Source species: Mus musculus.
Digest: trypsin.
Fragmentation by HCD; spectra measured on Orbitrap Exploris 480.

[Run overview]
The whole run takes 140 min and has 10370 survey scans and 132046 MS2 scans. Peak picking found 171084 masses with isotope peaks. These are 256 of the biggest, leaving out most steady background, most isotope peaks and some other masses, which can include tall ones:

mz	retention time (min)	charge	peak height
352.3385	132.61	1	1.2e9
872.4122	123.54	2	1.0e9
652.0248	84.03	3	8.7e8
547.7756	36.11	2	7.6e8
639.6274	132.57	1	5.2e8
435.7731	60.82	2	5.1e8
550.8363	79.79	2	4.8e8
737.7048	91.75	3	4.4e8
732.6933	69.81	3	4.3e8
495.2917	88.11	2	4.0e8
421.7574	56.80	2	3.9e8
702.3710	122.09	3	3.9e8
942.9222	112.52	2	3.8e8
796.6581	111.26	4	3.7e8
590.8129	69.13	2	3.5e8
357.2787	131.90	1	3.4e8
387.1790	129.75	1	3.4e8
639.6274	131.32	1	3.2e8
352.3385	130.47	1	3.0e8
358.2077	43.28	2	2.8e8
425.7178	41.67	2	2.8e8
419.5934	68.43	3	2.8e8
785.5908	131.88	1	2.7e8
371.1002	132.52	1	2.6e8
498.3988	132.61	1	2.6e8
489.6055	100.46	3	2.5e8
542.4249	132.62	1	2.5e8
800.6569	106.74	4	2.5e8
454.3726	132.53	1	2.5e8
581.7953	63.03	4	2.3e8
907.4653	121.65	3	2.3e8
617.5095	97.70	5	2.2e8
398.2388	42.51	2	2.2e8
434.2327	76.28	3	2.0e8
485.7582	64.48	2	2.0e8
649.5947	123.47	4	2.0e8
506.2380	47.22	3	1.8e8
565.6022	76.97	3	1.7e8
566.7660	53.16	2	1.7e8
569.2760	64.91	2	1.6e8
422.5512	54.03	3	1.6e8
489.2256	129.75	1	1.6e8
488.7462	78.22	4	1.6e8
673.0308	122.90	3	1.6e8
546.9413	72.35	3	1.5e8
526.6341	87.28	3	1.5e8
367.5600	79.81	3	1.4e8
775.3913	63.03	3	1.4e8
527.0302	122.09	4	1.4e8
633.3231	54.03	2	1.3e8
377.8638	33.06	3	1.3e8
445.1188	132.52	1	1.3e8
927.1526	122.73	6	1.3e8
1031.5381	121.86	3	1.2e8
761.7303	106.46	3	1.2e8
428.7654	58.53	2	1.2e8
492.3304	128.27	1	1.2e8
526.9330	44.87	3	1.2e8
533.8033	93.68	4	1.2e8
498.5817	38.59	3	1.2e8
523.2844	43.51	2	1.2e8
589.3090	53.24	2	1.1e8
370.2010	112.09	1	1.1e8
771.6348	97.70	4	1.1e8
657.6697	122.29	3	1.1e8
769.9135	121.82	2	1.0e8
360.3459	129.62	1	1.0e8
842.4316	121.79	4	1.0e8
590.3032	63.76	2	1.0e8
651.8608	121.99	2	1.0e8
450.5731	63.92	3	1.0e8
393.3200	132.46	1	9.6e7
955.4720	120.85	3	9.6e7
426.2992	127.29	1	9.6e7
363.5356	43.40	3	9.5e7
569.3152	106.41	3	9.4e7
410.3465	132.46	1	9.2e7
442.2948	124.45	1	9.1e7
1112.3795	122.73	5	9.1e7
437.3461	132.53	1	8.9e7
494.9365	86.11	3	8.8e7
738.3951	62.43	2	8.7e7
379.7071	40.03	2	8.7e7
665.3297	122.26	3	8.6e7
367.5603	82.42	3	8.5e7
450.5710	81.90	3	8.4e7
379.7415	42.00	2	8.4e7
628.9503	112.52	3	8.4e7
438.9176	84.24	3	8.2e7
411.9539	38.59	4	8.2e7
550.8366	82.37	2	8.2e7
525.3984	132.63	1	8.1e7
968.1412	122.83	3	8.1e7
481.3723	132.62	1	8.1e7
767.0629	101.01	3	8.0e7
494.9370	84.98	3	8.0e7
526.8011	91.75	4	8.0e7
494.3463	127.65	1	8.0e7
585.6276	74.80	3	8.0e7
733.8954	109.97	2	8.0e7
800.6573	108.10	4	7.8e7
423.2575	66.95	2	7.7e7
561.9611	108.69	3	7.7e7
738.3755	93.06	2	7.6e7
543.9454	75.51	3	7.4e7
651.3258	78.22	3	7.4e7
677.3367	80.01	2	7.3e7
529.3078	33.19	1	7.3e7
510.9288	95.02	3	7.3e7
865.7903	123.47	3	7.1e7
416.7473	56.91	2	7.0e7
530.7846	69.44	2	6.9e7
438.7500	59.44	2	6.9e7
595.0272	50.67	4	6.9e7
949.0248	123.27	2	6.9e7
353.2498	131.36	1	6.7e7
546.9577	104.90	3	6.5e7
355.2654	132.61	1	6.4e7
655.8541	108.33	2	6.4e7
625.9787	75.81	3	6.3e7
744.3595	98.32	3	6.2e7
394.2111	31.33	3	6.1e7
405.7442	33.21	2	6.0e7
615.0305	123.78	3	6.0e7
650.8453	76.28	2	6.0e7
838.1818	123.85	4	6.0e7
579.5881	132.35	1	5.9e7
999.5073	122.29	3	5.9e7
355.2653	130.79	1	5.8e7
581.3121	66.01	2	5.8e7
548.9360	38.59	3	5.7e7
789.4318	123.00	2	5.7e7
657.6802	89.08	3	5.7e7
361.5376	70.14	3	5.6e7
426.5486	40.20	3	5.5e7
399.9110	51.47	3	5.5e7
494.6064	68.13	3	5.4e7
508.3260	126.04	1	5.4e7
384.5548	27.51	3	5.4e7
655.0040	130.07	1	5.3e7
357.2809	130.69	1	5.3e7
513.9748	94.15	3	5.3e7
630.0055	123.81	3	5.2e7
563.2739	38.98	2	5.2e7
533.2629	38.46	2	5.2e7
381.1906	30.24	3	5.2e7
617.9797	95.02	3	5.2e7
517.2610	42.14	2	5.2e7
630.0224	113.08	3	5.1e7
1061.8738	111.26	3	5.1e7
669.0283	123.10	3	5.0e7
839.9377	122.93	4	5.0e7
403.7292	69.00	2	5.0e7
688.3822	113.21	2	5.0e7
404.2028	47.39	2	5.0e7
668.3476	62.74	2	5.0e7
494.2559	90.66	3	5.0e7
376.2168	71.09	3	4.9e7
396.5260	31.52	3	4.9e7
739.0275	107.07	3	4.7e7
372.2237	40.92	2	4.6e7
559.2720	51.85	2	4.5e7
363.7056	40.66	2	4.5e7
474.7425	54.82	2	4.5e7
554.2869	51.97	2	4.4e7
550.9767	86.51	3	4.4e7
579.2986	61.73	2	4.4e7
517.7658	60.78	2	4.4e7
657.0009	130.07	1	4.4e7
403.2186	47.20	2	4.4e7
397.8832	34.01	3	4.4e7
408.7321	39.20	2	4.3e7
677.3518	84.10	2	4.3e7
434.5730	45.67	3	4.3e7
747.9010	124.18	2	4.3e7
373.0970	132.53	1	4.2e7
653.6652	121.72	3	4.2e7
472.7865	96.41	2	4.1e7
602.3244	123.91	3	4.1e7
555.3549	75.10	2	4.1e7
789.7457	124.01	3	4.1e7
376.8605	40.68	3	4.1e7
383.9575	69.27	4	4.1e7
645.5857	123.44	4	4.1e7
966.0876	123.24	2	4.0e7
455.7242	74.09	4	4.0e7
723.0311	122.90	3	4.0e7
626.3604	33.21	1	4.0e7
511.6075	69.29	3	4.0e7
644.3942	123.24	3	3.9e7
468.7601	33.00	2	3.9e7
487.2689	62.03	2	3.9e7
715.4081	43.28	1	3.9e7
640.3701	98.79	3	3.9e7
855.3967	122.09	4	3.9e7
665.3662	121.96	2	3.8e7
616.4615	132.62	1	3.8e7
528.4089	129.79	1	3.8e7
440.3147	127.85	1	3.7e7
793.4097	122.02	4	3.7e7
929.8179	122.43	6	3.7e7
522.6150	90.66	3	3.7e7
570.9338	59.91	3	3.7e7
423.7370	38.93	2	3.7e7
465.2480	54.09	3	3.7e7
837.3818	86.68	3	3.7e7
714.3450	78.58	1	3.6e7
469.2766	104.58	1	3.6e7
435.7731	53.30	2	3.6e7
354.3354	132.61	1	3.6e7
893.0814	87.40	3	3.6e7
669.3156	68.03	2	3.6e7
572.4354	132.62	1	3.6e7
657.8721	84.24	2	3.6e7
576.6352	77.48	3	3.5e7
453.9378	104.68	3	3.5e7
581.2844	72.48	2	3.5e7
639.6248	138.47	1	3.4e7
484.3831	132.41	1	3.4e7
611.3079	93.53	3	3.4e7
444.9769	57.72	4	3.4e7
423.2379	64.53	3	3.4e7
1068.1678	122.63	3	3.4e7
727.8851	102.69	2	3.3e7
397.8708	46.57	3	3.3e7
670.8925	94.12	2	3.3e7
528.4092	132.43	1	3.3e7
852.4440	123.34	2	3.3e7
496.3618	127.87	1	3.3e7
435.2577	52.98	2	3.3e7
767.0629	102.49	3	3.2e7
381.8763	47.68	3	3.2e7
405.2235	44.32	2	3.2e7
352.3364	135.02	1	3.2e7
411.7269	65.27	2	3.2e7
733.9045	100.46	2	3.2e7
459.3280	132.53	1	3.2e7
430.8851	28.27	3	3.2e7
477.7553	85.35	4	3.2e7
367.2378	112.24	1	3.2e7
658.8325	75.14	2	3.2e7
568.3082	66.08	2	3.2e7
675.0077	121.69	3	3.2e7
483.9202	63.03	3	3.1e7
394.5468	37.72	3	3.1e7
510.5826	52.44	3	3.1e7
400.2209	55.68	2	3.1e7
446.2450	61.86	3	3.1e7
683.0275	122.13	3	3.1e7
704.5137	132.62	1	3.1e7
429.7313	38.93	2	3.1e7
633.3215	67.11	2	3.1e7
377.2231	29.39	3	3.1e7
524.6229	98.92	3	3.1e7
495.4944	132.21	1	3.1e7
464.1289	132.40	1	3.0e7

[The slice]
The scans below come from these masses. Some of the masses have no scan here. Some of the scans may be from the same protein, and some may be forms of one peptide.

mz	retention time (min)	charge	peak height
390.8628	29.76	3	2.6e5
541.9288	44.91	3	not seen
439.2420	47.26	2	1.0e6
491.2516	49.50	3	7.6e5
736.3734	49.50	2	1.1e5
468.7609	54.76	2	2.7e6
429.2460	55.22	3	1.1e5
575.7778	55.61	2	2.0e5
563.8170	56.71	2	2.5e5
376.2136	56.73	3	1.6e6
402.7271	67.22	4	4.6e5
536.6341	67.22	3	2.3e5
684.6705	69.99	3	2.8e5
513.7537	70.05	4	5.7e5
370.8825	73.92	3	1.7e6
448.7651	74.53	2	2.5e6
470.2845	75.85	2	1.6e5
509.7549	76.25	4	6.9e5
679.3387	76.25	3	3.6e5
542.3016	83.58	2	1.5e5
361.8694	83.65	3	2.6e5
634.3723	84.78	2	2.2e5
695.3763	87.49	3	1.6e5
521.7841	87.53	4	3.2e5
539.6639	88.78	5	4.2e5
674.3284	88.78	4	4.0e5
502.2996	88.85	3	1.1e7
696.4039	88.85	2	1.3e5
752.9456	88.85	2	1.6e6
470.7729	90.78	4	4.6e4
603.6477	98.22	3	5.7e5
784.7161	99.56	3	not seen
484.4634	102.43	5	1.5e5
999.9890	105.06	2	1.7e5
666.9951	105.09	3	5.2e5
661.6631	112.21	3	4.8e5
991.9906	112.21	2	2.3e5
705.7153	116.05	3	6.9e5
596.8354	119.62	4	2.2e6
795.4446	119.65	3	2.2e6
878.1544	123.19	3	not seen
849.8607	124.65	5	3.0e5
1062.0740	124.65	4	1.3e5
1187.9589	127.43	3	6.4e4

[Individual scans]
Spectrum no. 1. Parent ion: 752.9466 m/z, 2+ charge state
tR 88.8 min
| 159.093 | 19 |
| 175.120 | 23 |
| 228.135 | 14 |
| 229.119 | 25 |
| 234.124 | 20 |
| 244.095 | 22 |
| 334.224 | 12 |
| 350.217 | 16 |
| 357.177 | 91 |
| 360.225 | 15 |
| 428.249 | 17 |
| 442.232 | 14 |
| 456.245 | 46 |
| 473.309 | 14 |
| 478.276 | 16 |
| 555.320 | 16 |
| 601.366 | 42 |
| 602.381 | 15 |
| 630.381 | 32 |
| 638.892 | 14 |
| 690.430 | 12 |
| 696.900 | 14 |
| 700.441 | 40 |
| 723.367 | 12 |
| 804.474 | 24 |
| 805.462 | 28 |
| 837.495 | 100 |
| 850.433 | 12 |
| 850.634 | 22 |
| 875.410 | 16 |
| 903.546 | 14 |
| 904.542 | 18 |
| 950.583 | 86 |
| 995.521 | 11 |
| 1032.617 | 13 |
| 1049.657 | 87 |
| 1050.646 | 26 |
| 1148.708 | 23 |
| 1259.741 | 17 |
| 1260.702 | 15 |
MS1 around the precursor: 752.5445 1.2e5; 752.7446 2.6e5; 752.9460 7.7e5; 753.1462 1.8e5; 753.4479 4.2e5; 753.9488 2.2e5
Call: LDQVVIHVGALNVK (prob. 99%)
Source protein: N-acetylneuraminate lyase (Npl, Q9DCJ9)
Annotation:
- internal QV, 228.14
- b2, 229.12
- internal DQ, 244.10
- internal VIH, 350.22
- b3, 357.18
- y3, 360.23
- a4, 428.25
- internal DQVV, 442.23
- b4, 456.25
- y4, 473.31
- b5, 555.32
- y6, 601.37
- y12-NH3^2, 630.38
- y12^2, 638.89
- y7, 700.44
- b7, 805.46
- y8, 837.50
- b8, 904.54
- y9, 950.58
- y10-NH3, 1032.62
- y10, 1049.66
- y11, 1148.71
- y12-NH3, 1259.74

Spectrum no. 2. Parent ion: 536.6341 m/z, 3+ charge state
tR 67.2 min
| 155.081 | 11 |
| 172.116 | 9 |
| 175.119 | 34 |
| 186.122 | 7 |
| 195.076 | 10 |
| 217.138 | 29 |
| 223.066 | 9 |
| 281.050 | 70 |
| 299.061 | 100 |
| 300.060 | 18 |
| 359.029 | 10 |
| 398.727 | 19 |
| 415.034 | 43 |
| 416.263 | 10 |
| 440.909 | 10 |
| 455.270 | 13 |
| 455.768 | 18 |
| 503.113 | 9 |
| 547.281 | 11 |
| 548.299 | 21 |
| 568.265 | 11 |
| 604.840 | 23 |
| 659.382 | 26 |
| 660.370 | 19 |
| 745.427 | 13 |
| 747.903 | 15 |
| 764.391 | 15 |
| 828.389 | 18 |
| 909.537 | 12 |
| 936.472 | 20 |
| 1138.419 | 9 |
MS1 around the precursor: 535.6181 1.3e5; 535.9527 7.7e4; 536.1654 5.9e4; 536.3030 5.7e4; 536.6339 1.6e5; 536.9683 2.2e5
Call: LGTQLADLHLENKR (prob. 99%)
Source protein: Ketosamine-3-kinase (Fn3krp, Q8K274)
Annotation:
- y1, 175.12
- y6^2, 398.73
- y7^2, 455.27
- y9^2, 548.30
- y10^2, 604.84
- y5, 659.38
- y13^2, 747.90
- y7, 909.54

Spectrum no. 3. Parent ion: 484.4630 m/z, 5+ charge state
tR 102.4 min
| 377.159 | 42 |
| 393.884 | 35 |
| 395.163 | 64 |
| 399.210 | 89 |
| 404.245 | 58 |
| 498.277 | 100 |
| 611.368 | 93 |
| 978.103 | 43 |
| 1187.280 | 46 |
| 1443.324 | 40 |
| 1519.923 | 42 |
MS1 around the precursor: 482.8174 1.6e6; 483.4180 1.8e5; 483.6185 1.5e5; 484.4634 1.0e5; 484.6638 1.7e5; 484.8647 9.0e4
Call: HEQISDLDRLKDLPFIVSHR (prob. 60%)
Source protein: Tripeptidyl-peptidase 2 (Tpp2, Q64514), if the peptide is right
Annotation:
- b3-H2O, 377.16
- b3, 395.16
- y3, 399.21
- y4, 498.28
- y5, 611.37

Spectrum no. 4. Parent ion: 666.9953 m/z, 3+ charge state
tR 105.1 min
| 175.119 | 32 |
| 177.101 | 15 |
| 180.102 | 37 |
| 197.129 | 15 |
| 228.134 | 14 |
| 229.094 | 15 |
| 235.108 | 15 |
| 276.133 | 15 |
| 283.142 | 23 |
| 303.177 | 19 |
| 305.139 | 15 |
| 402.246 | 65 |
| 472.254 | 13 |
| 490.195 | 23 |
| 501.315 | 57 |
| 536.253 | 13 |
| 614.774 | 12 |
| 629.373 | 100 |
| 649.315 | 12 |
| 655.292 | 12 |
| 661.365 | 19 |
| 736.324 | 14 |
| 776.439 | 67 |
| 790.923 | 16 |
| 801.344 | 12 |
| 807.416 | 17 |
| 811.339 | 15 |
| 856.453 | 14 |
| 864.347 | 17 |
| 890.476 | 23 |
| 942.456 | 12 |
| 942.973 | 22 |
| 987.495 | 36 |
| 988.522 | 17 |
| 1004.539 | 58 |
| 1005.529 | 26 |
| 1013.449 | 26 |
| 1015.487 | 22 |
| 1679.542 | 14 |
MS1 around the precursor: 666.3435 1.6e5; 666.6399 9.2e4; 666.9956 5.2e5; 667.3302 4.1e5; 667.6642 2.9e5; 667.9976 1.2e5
Call: LM(+15.99)NDFSSALNNFQVVQR (prob. 99%)
Source protein: Syntaxin-12 (Stx12, Q9ER00)
Annotation:
- y1, 175.12
- b2-CH4SO, 197.13
- internal LN, 228.13
- internal NN, 229.09
- internal FS, 235.11
- internal FQ, 276.13
- y2, 303.18
- y3, 402.25
- b4, 490.20
- y4, 501.32
- y5, 629.37
- y6, 776.44
- b7, 811.34
- b8-H2O, 864.35
- y7, 890.48
- y8-NH3, 987.50
- y8, 1004.54

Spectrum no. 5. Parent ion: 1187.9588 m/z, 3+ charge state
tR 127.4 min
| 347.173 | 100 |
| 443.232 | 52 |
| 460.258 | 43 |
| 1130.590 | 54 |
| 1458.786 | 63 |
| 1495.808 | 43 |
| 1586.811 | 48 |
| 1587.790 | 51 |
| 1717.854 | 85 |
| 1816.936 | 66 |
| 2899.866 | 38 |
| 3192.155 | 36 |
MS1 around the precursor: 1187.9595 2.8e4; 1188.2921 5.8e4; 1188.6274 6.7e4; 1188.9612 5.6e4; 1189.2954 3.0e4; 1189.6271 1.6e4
Call: QFALLFGVDEQLLSALVMGATGAVGSTYNYLGKK (prob. 60%)
Source protein: N-acetylneuraminate lyase (Npl, Q9DCJ9), if the peptide is right
Annotation:
- b3, 347.17
- b4-NH3, 443.23
- b4, 460.26
- y10, 1130.59
- y16, 1586.81
- y17, 1717.85
- y18, 1816.94

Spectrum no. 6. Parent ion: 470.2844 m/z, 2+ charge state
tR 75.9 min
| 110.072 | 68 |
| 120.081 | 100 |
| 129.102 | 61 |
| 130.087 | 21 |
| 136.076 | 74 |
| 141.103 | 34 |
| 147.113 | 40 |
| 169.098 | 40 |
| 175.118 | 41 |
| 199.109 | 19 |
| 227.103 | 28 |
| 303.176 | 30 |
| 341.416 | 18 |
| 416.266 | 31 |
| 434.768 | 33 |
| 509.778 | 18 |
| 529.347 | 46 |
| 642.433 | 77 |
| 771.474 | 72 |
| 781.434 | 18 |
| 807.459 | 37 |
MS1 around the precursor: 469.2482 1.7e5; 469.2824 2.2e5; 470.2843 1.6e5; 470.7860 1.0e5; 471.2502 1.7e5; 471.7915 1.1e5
Call: APELLLGAR (prob. 99%)
Source protein: Cyclin-dependent kinase 8 (Cdk8, Q8R3L8) (or a close relative)
Annotation:
- a2, 141.10
- b2, 169.10
- y1, 175.12
- internal PE-CO, 199.11
- internal PE, 227.10
- y3, 303.18
- y4, 416.27
- y8^2, 434.77
- y5, 529.35
- y6, 642.43
- y7, 771.47

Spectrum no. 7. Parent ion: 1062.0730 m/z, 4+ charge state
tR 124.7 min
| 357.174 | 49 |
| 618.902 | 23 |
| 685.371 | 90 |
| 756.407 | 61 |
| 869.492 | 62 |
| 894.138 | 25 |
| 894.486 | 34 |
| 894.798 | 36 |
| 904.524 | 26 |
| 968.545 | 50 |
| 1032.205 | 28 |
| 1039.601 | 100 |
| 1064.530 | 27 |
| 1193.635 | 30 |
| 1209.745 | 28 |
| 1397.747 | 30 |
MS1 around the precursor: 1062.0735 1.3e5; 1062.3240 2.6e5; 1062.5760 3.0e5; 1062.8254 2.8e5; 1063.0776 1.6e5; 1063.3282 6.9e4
Call: LDQVVIHVGALNVKESQELAQHAAEIGADGIAVIAPFFFK (prob. 60%)
Source protein: N-acetylneuraminate lyase (Npl, Q9DCJ9), if the peptide is right
Annotation:
- b3, 357.17
- y5, 685.37
- y6, 756.41
- y7, 869.49
- b25^3, 894.14
- b8, 904.52
- y9, 1039.60

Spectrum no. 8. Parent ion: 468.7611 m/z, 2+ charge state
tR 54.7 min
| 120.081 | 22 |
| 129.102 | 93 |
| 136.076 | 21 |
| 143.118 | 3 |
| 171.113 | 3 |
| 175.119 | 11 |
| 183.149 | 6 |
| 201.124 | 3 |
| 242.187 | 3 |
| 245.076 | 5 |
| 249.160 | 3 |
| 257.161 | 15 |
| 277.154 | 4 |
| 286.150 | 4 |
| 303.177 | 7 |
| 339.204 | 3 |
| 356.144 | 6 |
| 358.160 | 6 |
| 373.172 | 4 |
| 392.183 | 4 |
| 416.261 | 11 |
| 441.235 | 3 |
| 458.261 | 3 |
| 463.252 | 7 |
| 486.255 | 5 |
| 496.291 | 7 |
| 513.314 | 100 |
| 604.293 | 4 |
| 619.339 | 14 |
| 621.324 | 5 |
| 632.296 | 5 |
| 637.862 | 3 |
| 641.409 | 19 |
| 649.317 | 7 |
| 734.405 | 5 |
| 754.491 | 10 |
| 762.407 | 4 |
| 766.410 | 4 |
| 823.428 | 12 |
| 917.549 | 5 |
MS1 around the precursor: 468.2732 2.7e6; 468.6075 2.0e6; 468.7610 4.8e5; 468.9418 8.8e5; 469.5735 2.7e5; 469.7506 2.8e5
Call: LGFGVSQTK (prob. 85%)
Source protein: N-acetylneuraminate lyase (Npl, Q9DCJ9)
Annotation:
- imm. F, 120.08
- y1-H2O, 129.10
- a2, 143.12
- b2, 171.11
- y4, 463.25
- y6, 619.34
- y7, 766.41
- y8, 823.43
Probably mixed in: KEDLYLKPIQR, charge 3, m/z 468.27; its peaks: y1 175.12, y2 303.18, b3 373.17, y3 416.26, b4 486.26, y4 513.31, y5 641.41, b5 649.32, y6 754.49, b6 762.41

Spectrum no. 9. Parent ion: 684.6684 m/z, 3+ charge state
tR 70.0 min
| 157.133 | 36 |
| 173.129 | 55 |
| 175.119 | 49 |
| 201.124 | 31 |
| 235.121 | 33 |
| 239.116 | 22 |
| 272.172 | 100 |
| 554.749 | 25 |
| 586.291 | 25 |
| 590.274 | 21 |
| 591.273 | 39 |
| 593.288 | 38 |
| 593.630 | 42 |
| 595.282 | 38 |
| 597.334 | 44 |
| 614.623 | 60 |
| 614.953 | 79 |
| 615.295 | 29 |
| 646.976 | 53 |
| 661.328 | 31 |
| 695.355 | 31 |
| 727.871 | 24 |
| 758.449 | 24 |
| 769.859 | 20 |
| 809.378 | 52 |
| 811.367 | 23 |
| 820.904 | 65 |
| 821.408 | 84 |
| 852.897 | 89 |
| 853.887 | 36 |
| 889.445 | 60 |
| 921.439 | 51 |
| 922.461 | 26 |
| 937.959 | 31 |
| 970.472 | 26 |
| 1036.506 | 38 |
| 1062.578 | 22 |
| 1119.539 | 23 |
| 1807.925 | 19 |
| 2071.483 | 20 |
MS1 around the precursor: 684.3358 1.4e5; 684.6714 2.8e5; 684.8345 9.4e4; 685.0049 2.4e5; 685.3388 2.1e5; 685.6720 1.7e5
Call: IPHWERGEESAVM(+15.99)LEPR (prob. 90%)
Source protein: Carboxypeptidase Q (Cpq, Q9WVJ3)
Annotation:
- y1, 175.12
- y2, 272.17
- y5-CH4SO, 597.33
- y15^3, 614.62
- y15^3 M+1, 614.95
- y16^3, 646.98
- y5, 661.33
- y12^2, 695.36
- b13^2, 769.86
- y14-CH4SO^2, 820.90
- y14-CH4SO^2 M+1, 821.41
- y14^2, 852.90
- y15^2, 921.44

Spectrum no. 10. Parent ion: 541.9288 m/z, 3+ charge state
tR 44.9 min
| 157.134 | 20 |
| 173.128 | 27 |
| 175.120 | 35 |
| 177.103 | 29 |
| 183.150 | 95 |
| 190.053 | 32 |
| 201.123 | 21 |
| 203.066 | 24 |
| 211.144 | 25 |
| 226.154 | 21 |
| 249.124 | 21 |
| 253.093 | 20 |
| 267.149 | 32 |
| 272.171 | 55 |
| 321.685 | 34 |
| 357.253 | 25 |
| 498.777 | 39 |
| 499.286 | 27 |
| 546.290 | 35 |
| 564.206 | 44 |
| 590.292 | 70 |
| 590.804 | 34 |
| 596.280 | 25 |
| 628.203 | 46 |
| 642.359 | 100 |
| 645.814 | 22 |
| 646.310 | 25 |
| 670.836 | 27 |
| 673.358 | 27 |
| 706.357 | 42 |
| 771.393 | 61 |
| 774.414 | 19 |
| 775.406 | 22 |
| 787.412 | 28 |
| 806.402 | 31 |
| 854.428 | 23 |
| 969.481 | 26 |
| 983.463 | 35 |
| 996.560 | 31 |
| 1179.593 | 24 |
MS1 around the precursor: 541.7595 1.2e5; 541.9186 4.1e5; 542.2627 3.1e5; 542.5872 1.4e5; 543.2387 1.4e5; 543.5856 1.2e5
Call: LSDEPVEAKEDYTK (prob. 90%)
Source protein: Ribonuclease H2 subunit B (Rnaseh2b, Q80ZV0)
Annotation:
- a2, 173.13
- b2, 201.12
- y10^2, 590.29
- y11-H2O^2, 645.81
- y11-NH3^2, 646.31
- y7, 854.43
- b9, 969.48
- y8, 983.46
- y10, 1179.59

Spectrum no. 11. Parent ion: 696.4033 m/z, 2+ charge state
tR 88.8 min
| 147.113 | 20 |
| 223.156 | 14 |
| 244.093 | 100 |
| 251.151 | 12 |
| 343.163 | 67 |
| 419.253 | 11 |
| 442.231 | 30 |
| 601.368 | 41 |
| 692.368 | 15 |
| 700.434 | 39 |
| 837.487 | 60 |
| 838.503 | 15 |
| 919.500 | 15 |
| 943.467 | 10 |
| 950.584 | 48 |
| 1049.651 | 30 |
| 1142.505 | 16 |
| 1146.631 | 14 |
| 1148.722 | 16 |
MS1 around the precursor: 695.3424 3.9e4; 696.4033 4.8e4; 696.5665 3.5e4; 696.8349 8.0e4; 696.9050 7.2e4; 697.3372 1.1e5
Compared with scan 1, the neutral mass is about 113.09 Da lighter. The two peak together, so the shorter may have broken off the longer in the ion source. Shared peaks include that scan's y6, y7, y8, y9, y10 and y11. Moved by the same mass: scan 1's b3 to 244.09 (b2 here), b4 to 343.16 (b3 here), b5 to 442.23 (b4 here), b7 to 692.37 (b6 here).
Call: DQVVIHVGALNVK (prob. 99%)
Source protein: N-acetylneuraminate lyase (Npl, Q9DCJ9)
Annotation:
- y1, 147.11
- internal IH-CO, 223.16
- b2, 244.09
- internal IH, 251.15
- b3, 343.16
- y8^2, 419.25
- b4, 442.23
- y6, 601.37
- b6, 692.37
- y7, 700.43
- y8, 837.49
- b9, 919.50
- y9, 950.58
- y10, 1049.65
- b11, 1146.63
- y11, 1148.72

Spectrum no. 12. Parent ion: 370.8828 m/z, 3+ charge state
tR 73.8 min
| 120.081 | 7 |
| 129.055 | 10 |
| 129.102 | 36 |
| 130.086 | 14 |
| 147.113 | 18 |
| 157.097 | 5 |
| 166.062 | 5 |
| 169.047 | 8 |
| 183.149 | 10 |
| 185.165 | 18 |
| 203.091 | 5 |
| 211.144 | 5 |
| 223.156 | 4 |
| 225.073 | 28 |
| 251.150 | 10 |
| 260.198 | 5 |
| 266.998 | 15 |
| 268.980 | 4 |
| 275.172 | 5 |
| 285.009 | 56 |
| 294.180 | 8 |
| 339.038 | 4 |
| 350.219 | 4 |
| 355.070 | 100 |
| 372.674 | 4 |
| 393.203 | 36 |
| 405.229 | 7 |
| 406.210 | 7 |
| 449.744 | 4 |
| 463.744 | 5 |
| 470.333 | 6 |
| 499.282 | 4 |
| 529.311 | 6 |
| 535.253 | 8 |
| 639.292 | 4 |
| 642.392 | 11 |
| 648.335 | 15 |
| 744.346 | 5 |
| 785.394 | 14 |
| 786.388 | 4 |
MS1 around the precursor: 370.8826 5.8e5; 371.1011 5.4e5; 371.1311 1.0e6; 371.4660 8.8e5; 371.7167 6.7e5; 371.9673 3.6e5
Call: IVIHLEMGAK (prob. 99%)
Source protein: Carboxypeptidase Q (Cpq, Q9WVJ3)
Annotation:
- y1-H2O, 129.10
- y1-NH3, 130.09
- y1, 147.11
- a2, 185.17
- y3, 275.17
- internal VIH, 350.22
- y7^2, 393.20
- y4, 406.21
- y8^2, 449.74
- y9^2, 499.28
- y5, 535.25
- y6, 648.34
- y7, 785.39

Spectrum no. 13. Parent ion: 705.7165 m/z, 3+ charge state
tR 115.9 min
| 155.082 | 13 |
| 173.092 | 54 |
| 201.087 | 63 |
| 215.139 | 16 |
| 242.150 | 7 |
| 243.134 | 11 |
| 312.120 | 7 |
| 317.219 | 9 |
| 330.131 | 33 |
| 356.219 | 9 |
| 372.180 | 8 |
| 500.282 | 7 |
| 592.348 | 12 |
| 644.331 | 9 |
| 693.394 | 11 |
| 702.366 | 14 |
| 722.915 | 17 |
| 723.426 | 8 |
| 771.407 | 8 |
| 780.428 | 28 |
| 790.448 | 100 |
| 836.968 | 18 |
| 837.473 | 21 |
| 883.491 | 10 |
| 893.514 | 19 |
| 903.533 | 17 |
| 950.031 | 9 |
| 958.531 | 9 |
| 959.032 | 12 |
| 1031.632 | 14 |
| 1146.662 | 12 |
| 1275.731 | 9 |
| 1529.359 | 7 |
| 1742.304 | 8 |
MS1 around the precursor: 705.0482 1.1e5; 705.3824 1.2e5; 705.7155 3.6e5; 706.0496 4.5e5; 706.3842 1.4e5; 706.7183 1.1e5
Call: AEELLDGIQDKIPTFQGLK (prob. 99%)
Source protein: N-acetylneuraminate lyase (Npl, Q9DCJ9)
Annotation:
- a2, 173.09
- b2, 201.09
- internal EL-CO, 215.14
- internal IQ, 242.15
- internal EL, 243.13
- b3-H2O, 312.12
- y3, 317.22
- b3, 330.13
- internal ELL, 356.22
- internal EEL, 372.18
- y5, 592.35
- y6, 693.39
- y13^2, 722.92
- y14^2, 780.43
- y7, 790.45
- y15^2, 836.97
- y15^2 M+1, 837.47
- y16^2, 893.51
- y8, 903.53
- y9, 1031.63
- y10, 1146.66

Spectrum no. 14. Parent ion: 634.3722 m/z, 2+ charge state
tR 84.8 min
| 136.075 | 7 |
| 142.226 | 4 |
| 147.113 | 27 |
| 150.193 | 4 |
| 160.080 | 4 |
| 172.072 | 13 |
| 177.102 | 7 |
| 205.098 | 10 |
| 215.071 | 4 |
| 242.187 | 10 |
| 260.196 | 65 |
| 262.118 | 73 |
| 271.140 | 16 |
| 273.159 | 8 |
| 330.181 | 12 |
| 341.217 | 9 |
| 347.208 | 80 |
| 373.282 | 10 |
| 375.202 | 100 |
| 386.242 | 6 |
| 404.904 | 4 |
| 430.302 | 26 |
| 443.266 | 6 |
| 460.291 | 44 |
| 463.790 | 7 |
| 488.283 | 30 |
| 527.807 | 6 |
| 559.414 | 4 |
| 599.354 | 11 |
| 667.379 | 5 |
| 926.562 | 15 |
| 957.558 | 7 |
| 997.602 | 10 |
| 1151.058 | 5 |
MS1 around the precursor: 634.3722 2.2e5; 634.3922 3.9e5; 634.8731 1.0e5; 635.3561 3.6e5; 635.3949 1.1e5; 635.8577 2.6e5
Call: NGVAPGAQILSIK (prob. 90%)
Source protein: Tripeptidyl-peptidase 2 (Tpp2, Q64514)
Annotation:
- y1, 147.11
- b2, 172.07
- y2-H2O, 242.19
- y2, 260.20
- b3, 271.14
- y9^2, 463.79
- y9, 926.56
- y10, 997.60

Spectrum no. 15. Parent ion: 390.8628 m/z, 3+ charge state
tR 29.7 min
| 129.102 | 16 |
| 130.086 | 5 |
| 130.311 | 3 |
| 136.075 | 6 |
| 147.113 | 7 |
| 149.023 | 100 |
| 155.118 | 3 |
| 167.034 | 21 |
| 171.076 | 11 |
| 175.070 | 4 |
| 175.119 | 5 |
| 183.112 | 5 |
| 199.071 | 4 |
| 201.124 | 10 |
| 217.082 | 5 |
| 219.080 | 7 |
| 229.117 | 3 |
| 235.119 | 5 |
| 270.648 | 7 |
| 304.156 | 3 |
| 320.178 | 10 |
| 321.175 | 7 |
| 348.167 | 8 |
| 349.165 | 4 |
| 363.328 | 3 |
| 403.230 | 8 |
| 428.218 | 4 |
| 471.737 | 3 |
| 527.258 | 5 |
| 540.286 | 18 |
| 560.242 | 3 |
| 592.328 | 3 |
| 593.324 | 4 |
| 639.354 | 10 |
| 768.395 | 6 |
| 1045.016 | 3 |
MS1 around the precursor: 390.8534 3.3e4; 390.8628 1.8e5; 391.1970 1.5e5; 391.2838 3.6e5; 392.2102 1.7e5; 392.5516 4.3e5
Call: VESSEVHVER (prob. 99%)
Source protein: Syntaxin-12 (Stx12, Q9ER00)
Annotation:
- y1, 175.12
- a2, 201.12
- b2, 229.12
- y4^2, 270.65
- y2, 304.16
- y5^2, 320.18
- y3, 403.23
- y7^2, 428.22
- y8^2, 471.74
- y9-H2O^2, 527.26
- y4, 540.29
- y5, 639.35
- y6, 768.40

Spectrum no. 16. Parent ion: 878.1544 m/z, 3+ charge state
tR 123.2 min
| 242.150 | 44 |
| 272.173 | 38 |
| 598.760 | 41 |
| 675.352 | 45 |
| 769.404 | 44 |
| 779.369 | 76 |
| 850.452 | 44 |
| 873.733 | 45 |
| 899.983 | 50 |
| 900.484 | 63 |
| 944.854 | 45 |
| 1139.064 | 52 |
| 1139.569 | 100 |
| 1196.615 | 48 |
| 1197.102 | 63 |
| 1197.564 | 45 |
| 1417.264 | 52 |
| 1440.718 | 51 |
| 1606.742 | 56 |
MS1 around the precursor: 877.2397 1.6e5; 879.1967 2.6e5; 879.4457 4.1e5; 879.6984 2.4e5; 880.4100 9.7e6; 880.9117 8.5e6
Call: not identified

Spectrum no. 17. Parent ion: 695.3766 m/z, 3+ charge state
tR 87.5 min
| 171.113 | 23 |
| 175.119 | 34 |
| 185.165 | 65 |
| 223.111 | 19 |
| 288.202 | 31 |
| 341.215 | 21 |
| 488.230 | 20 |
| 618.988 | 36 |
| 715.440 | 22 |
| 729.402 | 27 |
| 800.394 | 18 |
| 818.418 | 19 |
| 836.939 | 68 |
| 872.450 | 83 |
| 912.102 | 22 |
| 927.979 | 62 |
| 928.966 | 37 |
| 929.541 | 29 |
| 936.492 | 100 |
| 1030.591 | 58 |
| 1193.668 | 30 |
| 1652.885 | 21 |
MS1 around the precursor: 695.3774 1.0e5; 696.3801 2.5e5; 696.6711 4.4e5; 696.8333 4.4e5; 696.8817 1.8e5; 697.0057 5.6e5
Call: LVQASEELLREHYVELR (prob. 90%)
Source protein: Nucleoside diphosphate kinase 3 (Nme3, Q9WV85)
Annotation:
- y1, 175.12
- a2, 185.17
- y2, 288.20
- b3, 341.22
- y13^2, 836.94
- y14^2, 872.45
- y15-NH3^2, 927.98
- y15^2, 936.49

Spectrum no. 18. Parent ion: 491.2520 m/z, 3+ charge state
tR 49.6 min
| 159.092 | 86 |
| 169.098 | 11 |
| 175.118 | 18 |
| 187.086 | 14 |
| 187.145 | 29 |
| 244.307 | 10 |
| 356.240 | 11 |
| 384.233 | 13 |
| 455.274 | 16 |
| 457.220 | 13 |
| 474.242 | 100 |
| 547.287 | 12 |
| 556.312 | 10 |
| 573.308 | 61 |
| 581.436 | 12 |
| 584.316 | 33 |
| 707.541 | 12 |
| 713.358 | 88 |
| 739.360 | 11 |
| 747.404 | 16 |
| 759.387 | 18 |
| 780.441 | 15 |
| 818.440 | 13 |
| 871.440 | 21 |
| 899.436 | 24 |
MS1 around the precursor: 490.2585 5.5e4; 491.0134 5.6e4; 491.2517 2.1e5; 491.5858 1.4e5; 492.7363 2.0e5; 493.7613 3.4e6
Call: RQVAEEWVNQGR (prob. 99%)
Source protein: N-acetylneuraminate lyase (Npl, Q9DCJ9)
Annotation:
- imm. W, 159.09
- y1, 175.12
- a3, 356.24
- b3, 384.23
- b4, 455.27
- y4-NH3, 457.22
- y4, 474.24
- y5, 573.31
- b5, 584.32
- b6, 713.36
- y6, 759.39
- a7, 871.44
- b7, 899.44

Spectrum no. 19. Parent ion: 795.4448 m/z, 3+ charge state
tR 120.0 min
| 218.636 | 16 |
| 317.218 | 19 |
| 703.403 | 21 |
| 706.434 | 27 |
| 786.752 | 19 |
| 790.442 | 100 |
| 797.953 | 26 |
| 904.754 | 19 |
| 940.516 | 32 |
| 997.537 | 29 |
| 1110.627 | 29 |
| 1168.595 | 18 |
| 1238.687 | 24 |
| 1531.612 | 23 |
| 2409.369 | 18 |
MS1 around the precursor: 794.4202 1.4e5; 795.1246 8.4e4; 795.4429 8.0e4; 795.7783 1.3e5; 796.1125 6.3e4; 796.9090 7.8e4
Call: IRAEELLDGIQDKIPTFQGLK (prob. 90%)
Source protein: N-acetylneuraminate lyase (Npl, Q9DCJ9)
Annotation:
- y3, 317.22
- y7, 790.44
- b14^2, 797.95
- b8, 940.52
- b9, 997.54
- b10, 1110.63
- b11, 1238.69

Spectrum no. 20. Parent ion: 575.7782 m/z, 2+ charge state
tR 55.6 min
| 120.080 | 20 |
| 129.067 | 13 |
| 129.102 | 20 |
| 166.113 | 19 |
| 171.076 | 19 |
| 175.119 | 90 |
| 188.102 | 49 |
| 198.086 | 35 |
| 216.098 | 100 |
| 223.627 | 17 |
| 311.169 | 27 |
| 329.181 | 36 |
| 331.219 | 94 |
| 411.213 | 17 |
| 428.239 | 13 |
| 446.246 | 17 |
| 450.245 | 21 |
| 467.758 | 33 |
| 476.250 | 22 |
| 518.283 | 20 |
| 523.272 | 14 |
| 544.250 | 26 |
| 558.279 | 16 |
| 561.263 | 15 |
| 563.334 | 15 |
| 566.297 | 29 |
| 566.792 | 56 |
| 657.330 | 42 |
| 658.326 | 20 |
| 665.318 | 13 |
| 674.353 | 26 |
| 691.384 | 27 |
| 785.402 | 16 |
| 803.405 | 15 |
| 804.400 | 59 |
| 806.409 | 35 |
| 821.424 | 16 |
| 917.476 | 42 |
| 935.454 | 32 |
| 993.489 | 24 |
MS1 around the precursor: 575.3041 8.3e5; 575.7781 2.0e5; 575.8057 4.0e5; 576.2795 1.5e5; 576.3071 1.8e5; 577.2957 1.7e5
Call: TNEDQLFQR (prob. 99%)
Source protein: Calcium homeostasis modulator protein 2 (Calhm2, Q8VEC4)
Annotation:
- imm. F, 120.08
- y1, 175.12
- a2, 188.10
- b2-H2O, 198.09
- b2, 216.10
- y3, 450.25
- y4, 563.33
- y5-NH3, 674.35
- y5, 691.38
- y6, 806.41
- y7, 935.45

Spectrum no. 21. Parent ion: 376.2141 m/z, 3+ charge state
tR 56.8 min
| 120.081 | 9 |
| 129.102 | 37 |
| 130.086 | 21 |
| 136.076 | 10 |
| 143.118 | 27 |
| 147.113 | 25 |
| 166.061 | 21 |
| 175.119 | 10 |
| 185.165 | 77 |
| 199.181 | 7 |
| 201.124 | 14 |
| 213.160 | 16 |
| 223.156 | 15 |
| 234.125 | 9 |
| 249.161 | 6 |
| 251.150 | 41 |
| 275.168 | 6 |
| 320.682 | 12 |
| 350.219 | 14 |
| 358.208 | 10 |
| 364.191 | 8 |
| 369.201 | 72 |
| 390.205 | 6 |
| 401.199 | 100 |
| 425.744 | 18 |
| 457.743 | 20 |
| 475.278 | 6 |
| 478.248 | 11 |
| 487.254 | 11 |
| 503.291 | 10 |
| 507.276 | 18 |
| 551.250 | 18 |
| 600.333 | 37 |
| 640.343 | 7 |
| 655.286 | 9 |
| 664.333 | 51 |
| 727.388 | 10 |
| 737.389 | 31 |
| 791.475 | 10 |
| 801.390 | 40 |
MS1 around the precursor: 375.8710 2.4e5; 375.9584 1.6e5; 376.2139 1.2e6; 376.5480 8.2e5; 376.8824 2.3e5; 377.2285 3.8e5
Compared with scan 12, this peptide measures about 15.99 Da heavier. Recurring here: scan 12's y1 and y3. Moved by the same mass, divided by the ion's charge: scan 12's y5 to 551.25, y6 to 664.33, y7 to 801.39, y7^2 to 401.20, y8^2 to 457.74.
Call: IVIHLEM(+15.99)GAK (prob. 99%)
Source protein: Carboxypeptidase Q (Cpq, Q9WVJ3)
Annotation:
- y1-H2O, 129.10
- y1-NH3, 130.09
- y1, 147.11
- a2, 185.17
- y2-NH3, 201.12
- b2, 213.16
- internal IH-CO, 223.16
- internal IH, 251.15
- y3, 275.17
- internal VIH, 350.22
- y4-CH4SO, 358.21
- y7-CH4SO^2, 369.20
- y7^2, 401.20
- y8-CH4SO^2, 425.74
- y8^2, 457.74
- y9-CH4SO^2, 475.28
- y5-CH4SO, 487.25
- y9^2, 507.28
- y5, 551.25
- y6-CH4SO, 600.33
- y6, 664.33
- y7-CH4SO, 737.39
- y7, 801.39

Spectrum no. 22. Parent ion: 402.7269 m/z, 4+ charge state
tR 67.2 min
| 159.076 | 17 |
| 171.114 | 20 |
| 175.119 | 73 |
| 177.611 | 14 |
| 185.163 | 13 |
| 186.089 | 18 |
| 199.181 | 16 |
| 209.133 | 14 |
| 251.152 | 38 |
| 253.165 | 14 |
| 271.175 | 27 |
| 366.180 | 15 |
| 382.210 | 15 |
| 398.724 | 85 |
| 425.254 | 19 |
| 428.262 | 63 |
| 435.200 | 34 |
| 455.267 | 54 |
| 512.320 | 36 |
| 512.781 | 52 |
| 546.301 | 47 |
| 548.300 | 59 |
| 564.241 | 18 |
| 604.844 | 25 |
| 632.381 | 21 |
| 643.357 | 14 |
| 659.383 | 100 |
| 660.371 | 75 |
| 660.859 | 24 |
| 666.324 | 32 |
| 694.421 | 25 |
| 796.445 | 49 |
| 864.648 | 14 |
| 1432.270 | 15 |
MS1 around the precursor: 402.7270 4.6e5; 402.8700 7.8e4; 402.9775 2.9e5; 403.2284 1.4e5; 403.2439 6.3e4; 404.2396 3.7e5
The same neutral mass as scan 2, in a different charge state and at about the same time. Shared peaks include that scan's y1, y5, y6^2, y7^2, y9^2 and y10^2.
Call: LGTQLADLHLENKR (prob. 99%)
Source protein: Ketosamine-3-kinase (Fn3krp, Q8K274)
Annotation:
- internal GT, 159.08
- b2, 171.11
- y1, 175.12
- y3^2, 209.13
- internal LH, 251.15
- internal DLH, 366.18
- b4-H2O, 382.21
- y6^2, 398.72
- y7^2, 455.27
- y8^2, 512.78
- y4, 546.30
- y9^2, 548.30
- y10^2, 604.84
- y5, 659.38
- y6, 796.45

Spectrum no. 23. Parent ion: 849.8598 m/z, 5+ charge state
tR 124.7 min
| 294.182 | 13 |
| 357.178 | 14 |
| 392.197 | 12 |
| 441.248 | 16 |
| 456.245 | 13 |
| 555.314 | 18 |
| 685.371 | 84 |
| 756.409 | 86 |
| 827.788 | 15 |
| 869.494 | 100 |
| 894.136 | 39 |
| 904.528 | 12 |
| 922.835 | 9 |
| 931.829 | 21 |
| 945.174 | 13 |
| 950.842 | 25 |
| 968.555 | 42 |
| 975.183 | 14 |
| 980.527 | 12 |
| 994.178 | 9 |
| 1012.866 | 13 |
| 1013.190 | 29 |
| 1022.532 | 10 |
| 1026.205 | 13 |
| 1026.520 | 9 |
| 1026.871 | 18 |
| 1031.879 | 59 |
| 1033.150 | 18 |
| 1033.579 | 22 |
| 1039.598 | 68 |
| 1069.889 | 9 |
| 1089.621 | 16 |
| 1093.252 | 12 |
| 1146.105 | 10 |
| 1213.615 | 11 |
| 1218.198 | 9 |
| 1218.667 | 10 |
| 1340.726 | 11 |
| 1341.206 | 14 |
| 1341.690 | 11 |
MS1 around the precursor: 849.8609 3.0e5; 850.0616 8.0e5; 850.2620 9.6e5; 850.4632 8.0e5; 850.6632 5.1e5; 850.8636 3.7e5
Relative to scan 1, the neutral mass is about 2740.38 Da heavier. The peaks in common include that scan's b3, b4, b5 and b8.
Call: LDQVVIHVGALNVKESQELAQHAAEIGADGIAVIAPFFFK (prob. 90%)
Source protein: N-acetylneuraminate lyase (Npl, Q9DCJ9)
Annotation:
- y2, 294.18
- b3, 357.18
- internal PFF, 392.20
- y3, 441.25
- b4, 456.25
- b5, 555.31
- y5, 685.37
- y6, 756.41
- y7, 869.49
- b25^3, 894.14
- b8, 904.53
- b26^3, 931.83
- b27^3, 950.84
- y8, 968.56
- b18^2, 980.53
- b29^3, 1012.87
- b30^3, 1031.88
- y9, 1039.60
- b32^3, 1093.25
- b25^2, 1340.73

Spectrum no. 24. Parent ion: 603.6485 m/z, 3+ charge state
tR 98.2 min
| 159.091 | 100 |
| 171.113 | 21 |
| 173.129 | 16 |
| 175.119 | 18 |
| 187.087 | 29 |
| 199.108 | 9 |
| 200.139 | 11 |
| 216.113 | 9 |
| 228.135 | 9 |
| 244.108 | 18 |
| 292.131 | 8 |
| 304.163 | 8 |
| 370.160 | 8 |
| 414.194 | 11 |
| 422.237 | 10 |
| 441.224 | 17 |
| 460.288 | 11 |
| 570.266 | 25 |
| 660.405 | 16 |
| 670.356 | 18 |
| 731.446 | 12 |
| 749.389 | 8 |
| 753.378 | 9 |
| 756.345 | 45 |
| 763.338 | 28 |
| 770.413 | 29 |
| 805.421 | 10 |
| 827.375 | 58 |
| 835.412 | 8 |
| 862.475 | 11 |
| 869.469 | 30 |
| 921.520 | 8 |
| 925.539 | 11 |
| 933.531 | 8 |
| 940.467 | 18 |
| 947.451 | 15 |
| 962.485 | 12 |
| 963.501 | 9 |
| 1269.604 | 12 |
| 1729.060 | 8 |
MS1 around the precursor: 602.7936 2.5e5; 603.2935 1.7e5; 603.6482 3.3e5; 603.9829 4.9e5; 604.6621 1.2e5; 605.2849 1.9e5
Call: KINLADDVLAWEHER (prob. 99%)
Source protein: BOS complex subunit NCLN (Ncln, Q8VCM8)
Annotation:
- imm. W, 159.09
- y1, 175.12
- internal IN-CO, 200.14
- internal IN, 228.14
- y2, 304.16
- y5-NH3^2, 370.16
- y6^2, 414.19
- y3, 441.22
- y4, 570.27
- b13^2, 753.38
- y5, 756.35
- b7, 770.41
- y6, 827.38
- b8, 869.47
- y7, 940.47
- y10, 1269.60

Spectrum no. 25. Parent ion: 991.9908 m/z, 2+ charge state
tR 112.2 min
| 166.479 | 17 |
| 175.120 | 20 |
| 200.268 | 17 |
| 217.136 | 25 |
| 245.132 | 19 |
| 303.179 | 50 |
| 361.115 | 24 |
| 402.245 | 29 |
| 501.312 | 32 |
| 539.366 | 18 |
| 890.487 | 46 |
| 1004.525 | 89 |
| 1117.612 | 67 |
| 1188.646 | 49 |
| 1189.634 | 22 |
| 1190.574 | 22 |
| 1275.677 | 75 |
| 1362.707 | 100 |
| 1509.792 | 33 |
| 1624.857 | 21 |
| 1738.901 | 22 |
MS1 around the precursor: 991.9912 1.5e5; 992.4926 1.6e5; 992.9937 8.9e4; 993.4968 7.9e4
Against scan 4, this peptide measures about 16.00 Da lighter. Recurring here: that scan's y1, y2, y3, y4, y7 and y8.
Call: LMNDFSSALNNFQVVQR (prob. 99%)
Source protein: Syntaxin-12 (Stx12, Q9ER00)
Annotation:
- y1, 175.12
- a2, 217.14
- b2, 245.13
- y2, 303.18
- internal MND, 361.12
- y3, 402.25
- y4, 501.31
- y7, 890.49
- y8, 1004.53
- y9, 1117.61
- y10, 1188.65
- y11, 1275.68
- y12, 1362.71
- y13, 1509.79

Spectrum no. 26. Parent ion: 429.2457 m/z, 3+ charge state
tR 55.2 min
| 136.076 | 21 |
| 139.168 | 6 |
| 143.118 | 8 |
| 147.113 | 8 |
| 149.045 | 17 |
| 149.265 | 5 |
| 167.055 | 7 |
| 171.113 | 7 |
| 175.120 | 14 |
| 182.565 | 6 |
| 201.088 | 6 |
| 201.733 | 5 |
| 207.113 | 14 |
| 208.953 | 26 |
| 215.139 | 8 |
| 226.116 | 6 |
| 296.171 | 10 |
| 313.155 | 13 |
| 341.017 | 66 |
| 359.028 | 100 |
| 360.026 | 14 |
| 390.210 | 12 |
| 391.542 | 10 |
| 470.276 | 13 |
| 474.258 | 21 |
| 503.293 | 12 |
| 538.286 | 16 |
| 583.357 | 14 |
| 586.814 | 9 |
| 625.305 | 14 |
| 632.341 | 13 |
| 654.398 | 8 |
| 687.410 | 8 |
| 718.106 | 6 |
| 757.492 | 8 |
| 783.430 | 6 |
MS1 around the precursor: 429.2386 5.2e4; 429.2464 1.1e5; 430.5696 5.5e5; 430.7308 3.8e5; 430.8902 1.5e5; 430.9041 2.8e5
Call: LRAEIAEIQSR (prob. 99%)
Source protein: RalA-binding protein 1 (Ralbp1, Q62172)
Annotation:
- y1, 175.12
- y3, 390.21
- b4, 470.28
- y4, 503.29
- b5, 583.36
- y10^2, 586.81
- y5, 632.34
- b6, 654.40
- b7, 783.43

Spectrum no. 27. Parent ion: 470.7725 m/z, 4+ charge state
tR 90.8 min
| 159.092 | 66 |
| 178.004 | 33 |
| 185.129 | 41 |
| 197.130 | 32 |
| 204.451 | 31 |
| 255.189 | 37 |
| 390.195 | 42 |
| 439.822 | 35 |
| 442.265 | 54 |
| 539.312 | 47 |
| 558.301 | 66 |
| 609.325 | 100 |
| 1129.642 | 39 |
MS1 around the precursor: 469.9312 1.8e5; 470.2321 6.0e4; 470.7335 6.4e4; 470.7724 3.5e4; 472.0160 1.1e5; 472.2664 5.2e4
Call: KDVIPVHYYLIPPPTK (prob. 60%)
Source protein: Tripeptidyl-peptidase 2 (Tpp2, Q64514), if the peptide is right
Annotation:
- y4, 442.27
- y5, 539.31
- b9^2, 558.30

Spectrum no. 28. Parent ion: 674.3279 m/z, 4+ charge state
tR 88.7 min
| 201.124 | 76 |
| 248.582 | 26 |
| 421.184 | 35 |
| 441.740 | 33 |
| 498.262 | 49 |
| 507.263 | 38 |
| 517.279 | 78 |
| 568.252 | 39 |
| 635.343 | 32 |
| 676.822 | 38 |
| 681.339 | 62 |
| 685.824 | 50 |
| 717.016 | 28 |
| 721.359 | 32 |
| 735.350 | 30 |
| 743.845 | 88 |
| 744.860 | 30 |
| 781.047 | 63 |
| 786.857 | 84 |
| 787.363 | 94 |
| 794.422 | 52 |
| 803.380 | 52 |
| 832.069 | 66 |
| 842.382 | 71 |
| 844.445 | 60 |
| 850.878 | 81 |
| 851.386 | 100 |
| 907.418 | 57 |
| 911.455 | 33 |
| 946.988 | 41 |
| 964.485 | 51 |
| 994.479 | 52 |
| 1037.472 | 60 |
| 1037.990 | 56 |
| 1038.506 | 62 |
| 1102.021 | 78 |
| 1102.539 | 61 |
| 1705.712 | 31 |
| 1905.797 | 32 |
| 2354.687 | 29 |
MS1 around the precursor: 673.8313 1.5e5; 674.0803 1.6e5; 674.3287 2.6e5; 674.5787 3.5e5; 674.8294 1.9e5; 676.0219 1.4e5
Call: TVPGHEFLLQSDEETELRDWHR (prob. 90%)
Source protein: ArhGAP9 (Arhgap9, Q1HDU4)
Annotation:
- b2, 201.12
- internal PGHE, 421.18
- y6^2, 441.74
- y3, 498.26
- internal PGHEF, 568.25
- y10-H2O^2, 676.82
- internal PGHEFL, 681.34
- y10^2, 685.82
- y12^2, 786.86
- y12^2 M+1, 787.36
- y20^3, 832.07
- b15^2, 842.38
- y13^2, 850.88
- y13^2 M+1, 851.39
- y14^2, 907.42
- y7-NH3, 994.48
- y17^2, 1102.02

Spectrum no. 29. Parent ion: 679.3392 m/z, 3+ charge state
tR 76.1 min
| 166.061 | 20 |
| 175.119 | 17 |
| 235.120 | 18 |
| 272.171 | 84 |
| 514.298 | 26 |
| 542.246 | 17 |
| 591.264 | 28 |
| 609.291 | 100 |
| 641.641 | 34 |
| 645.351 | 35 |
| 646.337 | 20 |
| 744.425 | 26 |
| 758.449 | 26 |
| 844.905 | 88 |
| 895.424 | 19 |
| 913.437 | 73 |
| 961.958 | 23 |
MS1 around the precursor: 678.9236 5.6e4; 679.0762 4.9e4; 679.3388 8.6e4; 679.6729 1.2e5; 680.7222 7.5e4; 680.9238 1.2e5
Compared with scan 9, the neutral mass is about 15.99 Da lighter. The peaks in common include scan 9's y1 and y2. Shifted by that mass, divided by the ion's charge: that scan's y14^2 to 844.91, y15^2 to 913.44, y16^3 to 641.64.
Call: IPHWERGEESAVMLEPR (prob. 99%)
Source protein: Carboxypeptidase Q (Cpq, Q9WVJ3)
Annotation:
- y1, 175.12
- internal PH, 235.12
- y2, 272.17
- y4, 514.30
- y11^2, 609.29
- y16^3, 641.64
- y14^2, 844.91
- y15^2, 913.44
- y16^2, 961.96

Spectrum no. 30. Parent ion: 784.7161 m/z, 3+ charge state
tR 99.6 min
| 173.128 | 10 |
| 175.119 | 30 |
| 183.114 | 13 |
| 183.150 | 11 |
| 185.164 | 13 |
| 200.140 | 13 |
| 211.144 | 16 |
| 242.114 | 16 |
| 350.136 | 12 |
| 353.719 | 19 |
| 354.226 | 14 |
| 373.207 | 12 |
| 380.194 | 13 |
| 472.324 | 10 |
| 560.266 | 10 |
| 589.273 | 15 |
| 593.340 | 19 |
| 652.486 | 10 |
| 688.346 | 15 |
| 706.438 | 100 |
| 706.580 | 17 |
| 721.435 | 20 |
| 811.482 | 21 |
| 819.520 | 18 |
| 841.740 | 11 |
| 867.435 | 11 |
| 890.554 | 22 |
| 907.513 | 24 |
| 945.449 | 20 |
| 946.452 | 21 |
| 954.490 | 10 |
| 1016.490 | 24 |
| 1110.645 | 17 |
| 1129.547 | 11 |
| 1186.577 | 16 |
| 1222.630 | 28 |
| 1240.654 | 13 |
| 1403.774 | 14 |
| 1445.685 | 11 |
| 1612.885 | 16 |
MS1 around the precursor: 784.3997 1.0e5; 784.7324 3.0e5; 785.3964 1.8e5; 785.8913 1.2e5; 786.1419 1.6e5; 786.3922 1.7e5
Call: RMATEVAADALGEEWEGYVVR (prob. 90%)
Source protein: a variant or close relative of Small ribosomal subunit protein eS6 (Rps6, P62754)
Annotation:
- y1, 175.12
- internal EGY, 350.14
- b7^2, 380.19
- b5, 589.27
- y5, 593.34
- b6, 688.35
- b9, 945.45
- b9 M+1, 946.45
- b10, 1016.49
- b11, 1129.55
- b12, 1186.58

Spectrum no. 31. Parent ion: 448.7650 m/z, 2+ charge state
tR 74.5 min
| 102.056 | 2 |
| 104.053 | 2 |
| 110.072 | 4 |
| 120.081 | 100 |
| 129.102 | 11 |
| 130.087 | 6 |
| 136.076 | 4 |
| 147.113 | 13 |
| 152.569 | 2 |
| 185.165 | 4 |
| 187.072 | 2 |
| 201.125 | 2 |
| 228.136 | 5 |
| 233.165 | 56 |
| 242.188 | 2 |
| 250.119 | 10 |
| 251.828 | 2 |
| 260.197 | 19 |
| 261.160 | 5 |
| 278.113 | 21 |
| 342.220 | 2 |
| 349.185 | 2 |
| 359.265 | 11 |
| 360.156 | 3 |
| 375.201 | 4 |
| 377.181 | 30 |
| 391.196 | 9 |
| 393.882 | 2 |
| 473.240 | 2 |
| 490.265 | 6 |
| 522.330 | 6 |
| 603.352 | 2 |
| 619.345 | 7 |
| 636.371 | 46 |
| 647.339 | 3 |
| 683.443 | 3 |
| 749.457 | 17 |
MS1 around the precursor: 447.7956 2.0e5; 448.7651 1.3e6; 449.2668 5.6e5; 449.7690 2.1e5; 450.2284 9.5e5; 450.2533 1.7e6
Call: FINYVIK (prob. 99%)
Source protein: N-acetylneuraminate lyase (Npl, Q9DCJ9)
Annotation:
- imm. F, 120.08
- y1-H2O, 129.10
- y1-NH3, 130.09
- imm. Y, 136.08
- y1, 147.11
- internal IN, 228.14
- a2, 233.17
- y2-H2O, 242.19
- internal NY-CO, 250.12
- y2, 260.20
- b2, 261.16
- internal NY, 278.11
- y3, 359.27
- b3, 375.20
- internal NYV, 377.18
- internal INY, 391.20
- internal INYV, 490.27
- y4, 522.33
- y5-NH3, 619.35
- y5, 636.37
- y6, 749.46

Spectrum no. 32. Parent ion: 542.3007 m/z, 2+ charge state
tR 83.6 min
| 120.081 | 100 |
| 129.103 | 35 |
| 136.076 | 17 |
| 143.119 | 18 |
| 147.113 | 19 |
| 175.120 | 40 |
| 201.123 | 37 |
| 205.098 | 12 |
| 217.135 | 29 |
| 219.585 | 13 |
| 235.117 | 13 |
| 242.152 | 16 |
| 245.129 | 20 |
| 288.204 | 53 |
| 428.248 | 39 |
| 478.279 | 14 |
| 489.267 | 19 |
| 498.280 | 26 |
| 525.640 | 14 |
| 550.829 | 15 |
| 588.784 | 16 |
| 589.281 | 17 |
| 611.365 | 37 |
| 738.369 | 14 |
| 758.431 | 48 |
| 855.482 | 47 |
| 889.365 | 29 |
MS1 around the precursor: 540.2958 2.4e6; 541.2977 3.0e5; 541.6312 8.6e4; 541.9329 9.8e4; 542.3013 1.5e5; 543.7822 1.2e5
Call: DLPFIVSHR (prob. 99%)
Source protein: Tripeptidyl-peptidase 2 (Tpp2, Q64514)
Annotation:
- imm. F, 120.08
- y1, 175.12
- a2, 201.12
- internal PF-CO, 217.14
- internal PF, 245.13
- y7^2, 428.25
- y4, 498.28
- y5, 611.37
- y6, 758.43
- y7, 855.48

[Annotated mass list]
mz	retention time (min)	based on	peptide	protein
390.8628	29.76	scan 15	VESSEVHVER	Stx12
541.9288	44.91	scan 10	LSDEPVEAKEDYTK	Rnaseh2b
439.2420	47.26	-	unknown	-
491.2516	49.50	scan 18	RQVAEEWVNQGR	Npl
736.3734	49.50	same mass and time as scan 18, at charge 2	RQVAEEWVNQGR	Npl
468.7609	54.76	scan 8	LGFGVSQTK	Npl
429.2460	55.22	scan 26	LRAEIAEIQSR	Ralbp1
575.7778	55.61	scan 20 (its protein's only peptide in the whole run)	TNEDQLFQR	Calhm2 (rests on one peptide)
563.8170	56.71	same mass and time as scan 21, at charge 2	IVIHLEM(+15.99)GAK	Cpq
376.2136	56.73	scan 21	IVIHLEM(+15.99)GAK	Cpq
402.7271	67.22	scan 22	LGTQLADLHLENKR	Fn3krp
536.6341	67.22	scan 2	LGTQLADLHLENKR	Fn3krp
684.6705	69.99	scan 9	IPHWERGEESAVM(+15.99)LEPR	Cpq
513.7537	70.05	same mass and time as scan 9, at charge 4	IPHWERGEESAVM(+15.99)LEPR	Cpq
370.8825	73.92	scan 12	IVIHLEMGAK	Cpq
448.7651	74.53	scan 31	FINYVIK	Npl
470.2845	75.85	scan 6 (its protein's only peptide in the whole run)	APELLLGAR	Cdk8 (or a close relative) (rests on one peptide)
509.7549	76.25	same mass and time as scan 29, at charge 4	IPHWERGEESAVMLEPR	Cpq
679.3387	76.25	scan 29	IPHWERGEESAVMLEPR	Cpq
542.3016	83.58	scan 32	DLPFIVSHR	Tpp2
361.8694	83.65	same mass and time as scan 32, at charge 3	DLPFIVSHR	Tpp2
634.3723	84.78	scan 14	NGVAPGAQILSIK	Tpp2
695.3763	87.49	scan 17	LVQASEELLREHYVELR	Nme3
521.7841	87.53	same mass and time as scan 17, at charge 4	LVQASEELLREHYVELR	Nme3
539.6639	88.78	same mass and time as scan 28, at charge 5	TVPGHEFLLQSDEETELRDWHR	Arhgap9
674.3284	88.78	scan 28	TVPGHEFLLQSDEETELRDWHR	Arhgap9
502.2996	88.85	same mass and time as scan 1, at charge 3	LDQVVIHVGALNVK	Npl
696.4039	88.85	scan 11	DQVVIHVGALNVK	Npl
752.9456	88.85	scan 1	LDQVVIHVGALNVK	Npl
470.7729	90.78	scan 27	KDVIPVHYYLIPPPTK (uncertain)	Tpp2, if the peptide is right
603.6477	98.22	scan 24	KINLADDVLAWEHER	Ncln
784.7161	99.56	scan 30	RMATEVAADALGEEWEGYVVR	a variant or close relative of Rps6
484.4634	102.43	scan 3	HEQISDLDRLKDLPFIVSHR (uncertain)	Tpp2, if the peptide is right
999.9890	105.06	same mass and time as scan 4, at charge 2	LM(+15.99)NDFSSALNNFQVVQR	Stx12
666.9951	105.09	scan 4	LM(+15.99)NDFSSALNNFQVVQR	Stx12
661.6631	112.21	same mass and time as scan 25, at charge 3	LMNDFSSALNNFQVVQR	Stx12
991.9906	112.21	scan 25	LMNDFSSALNNFQVVQR	Stx12
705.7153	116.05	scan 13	AEELLDGIQDKIPTFQGLK	Npl
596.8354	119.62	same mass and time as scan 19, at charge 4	IRAEELLDGIQDKIPTFQGLK	Npl
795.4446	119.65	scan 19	IRAEELLDGIQDKIPTFQGLK	Npl
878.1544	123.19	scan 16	unknown	-
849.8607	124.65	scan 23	LDQVVIHVGALNVKESQELAQHAAEIGADGIAVIAPFFFK	Npl
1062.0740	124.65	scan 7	LDQVVIHVGALNVKESQELAQHAAEIGADGIAVIAPFFFK (uncertain)	Npl, if the peptide is right
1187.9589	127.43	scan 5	QFALLFGVDEQLLSALVMGATGAVGSTYNYLGKK (uncertain)	Npl, if the peptide is right

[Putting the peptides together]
- Scans 1, 8, 11, 13, 18, 19, 23 and 31: 8 peptides of N-acetylneuraminate lyase (Npl, Q9DCJ9). These scans cover residues 64-75, 78-117, 153-173 and 252-267 of its 320 residues. Scans 5 and 7 may belong here too.
- Scans 4, 15 and 25: 2 peptides of Syntaxin-12 (Stx12, Q9ER00). These scans cover residues 106-122 and 223-232 of its 274 residues.
- Scans 9, 12, 21 and 29: 2 peptides of Carboxypeptidase Q (Cpq, Q9WVJ3). These scans cover residues 108-124 and 250-259 of its 470 residues.
- Scans 14 and 32: 2 peptides of Tripeptidyl-peptidase 2 (Tpp2, Q64514). These scans cover residues 283-295 and 905-913 of its 1262 residues. Scans 3 and 27 may belong here too.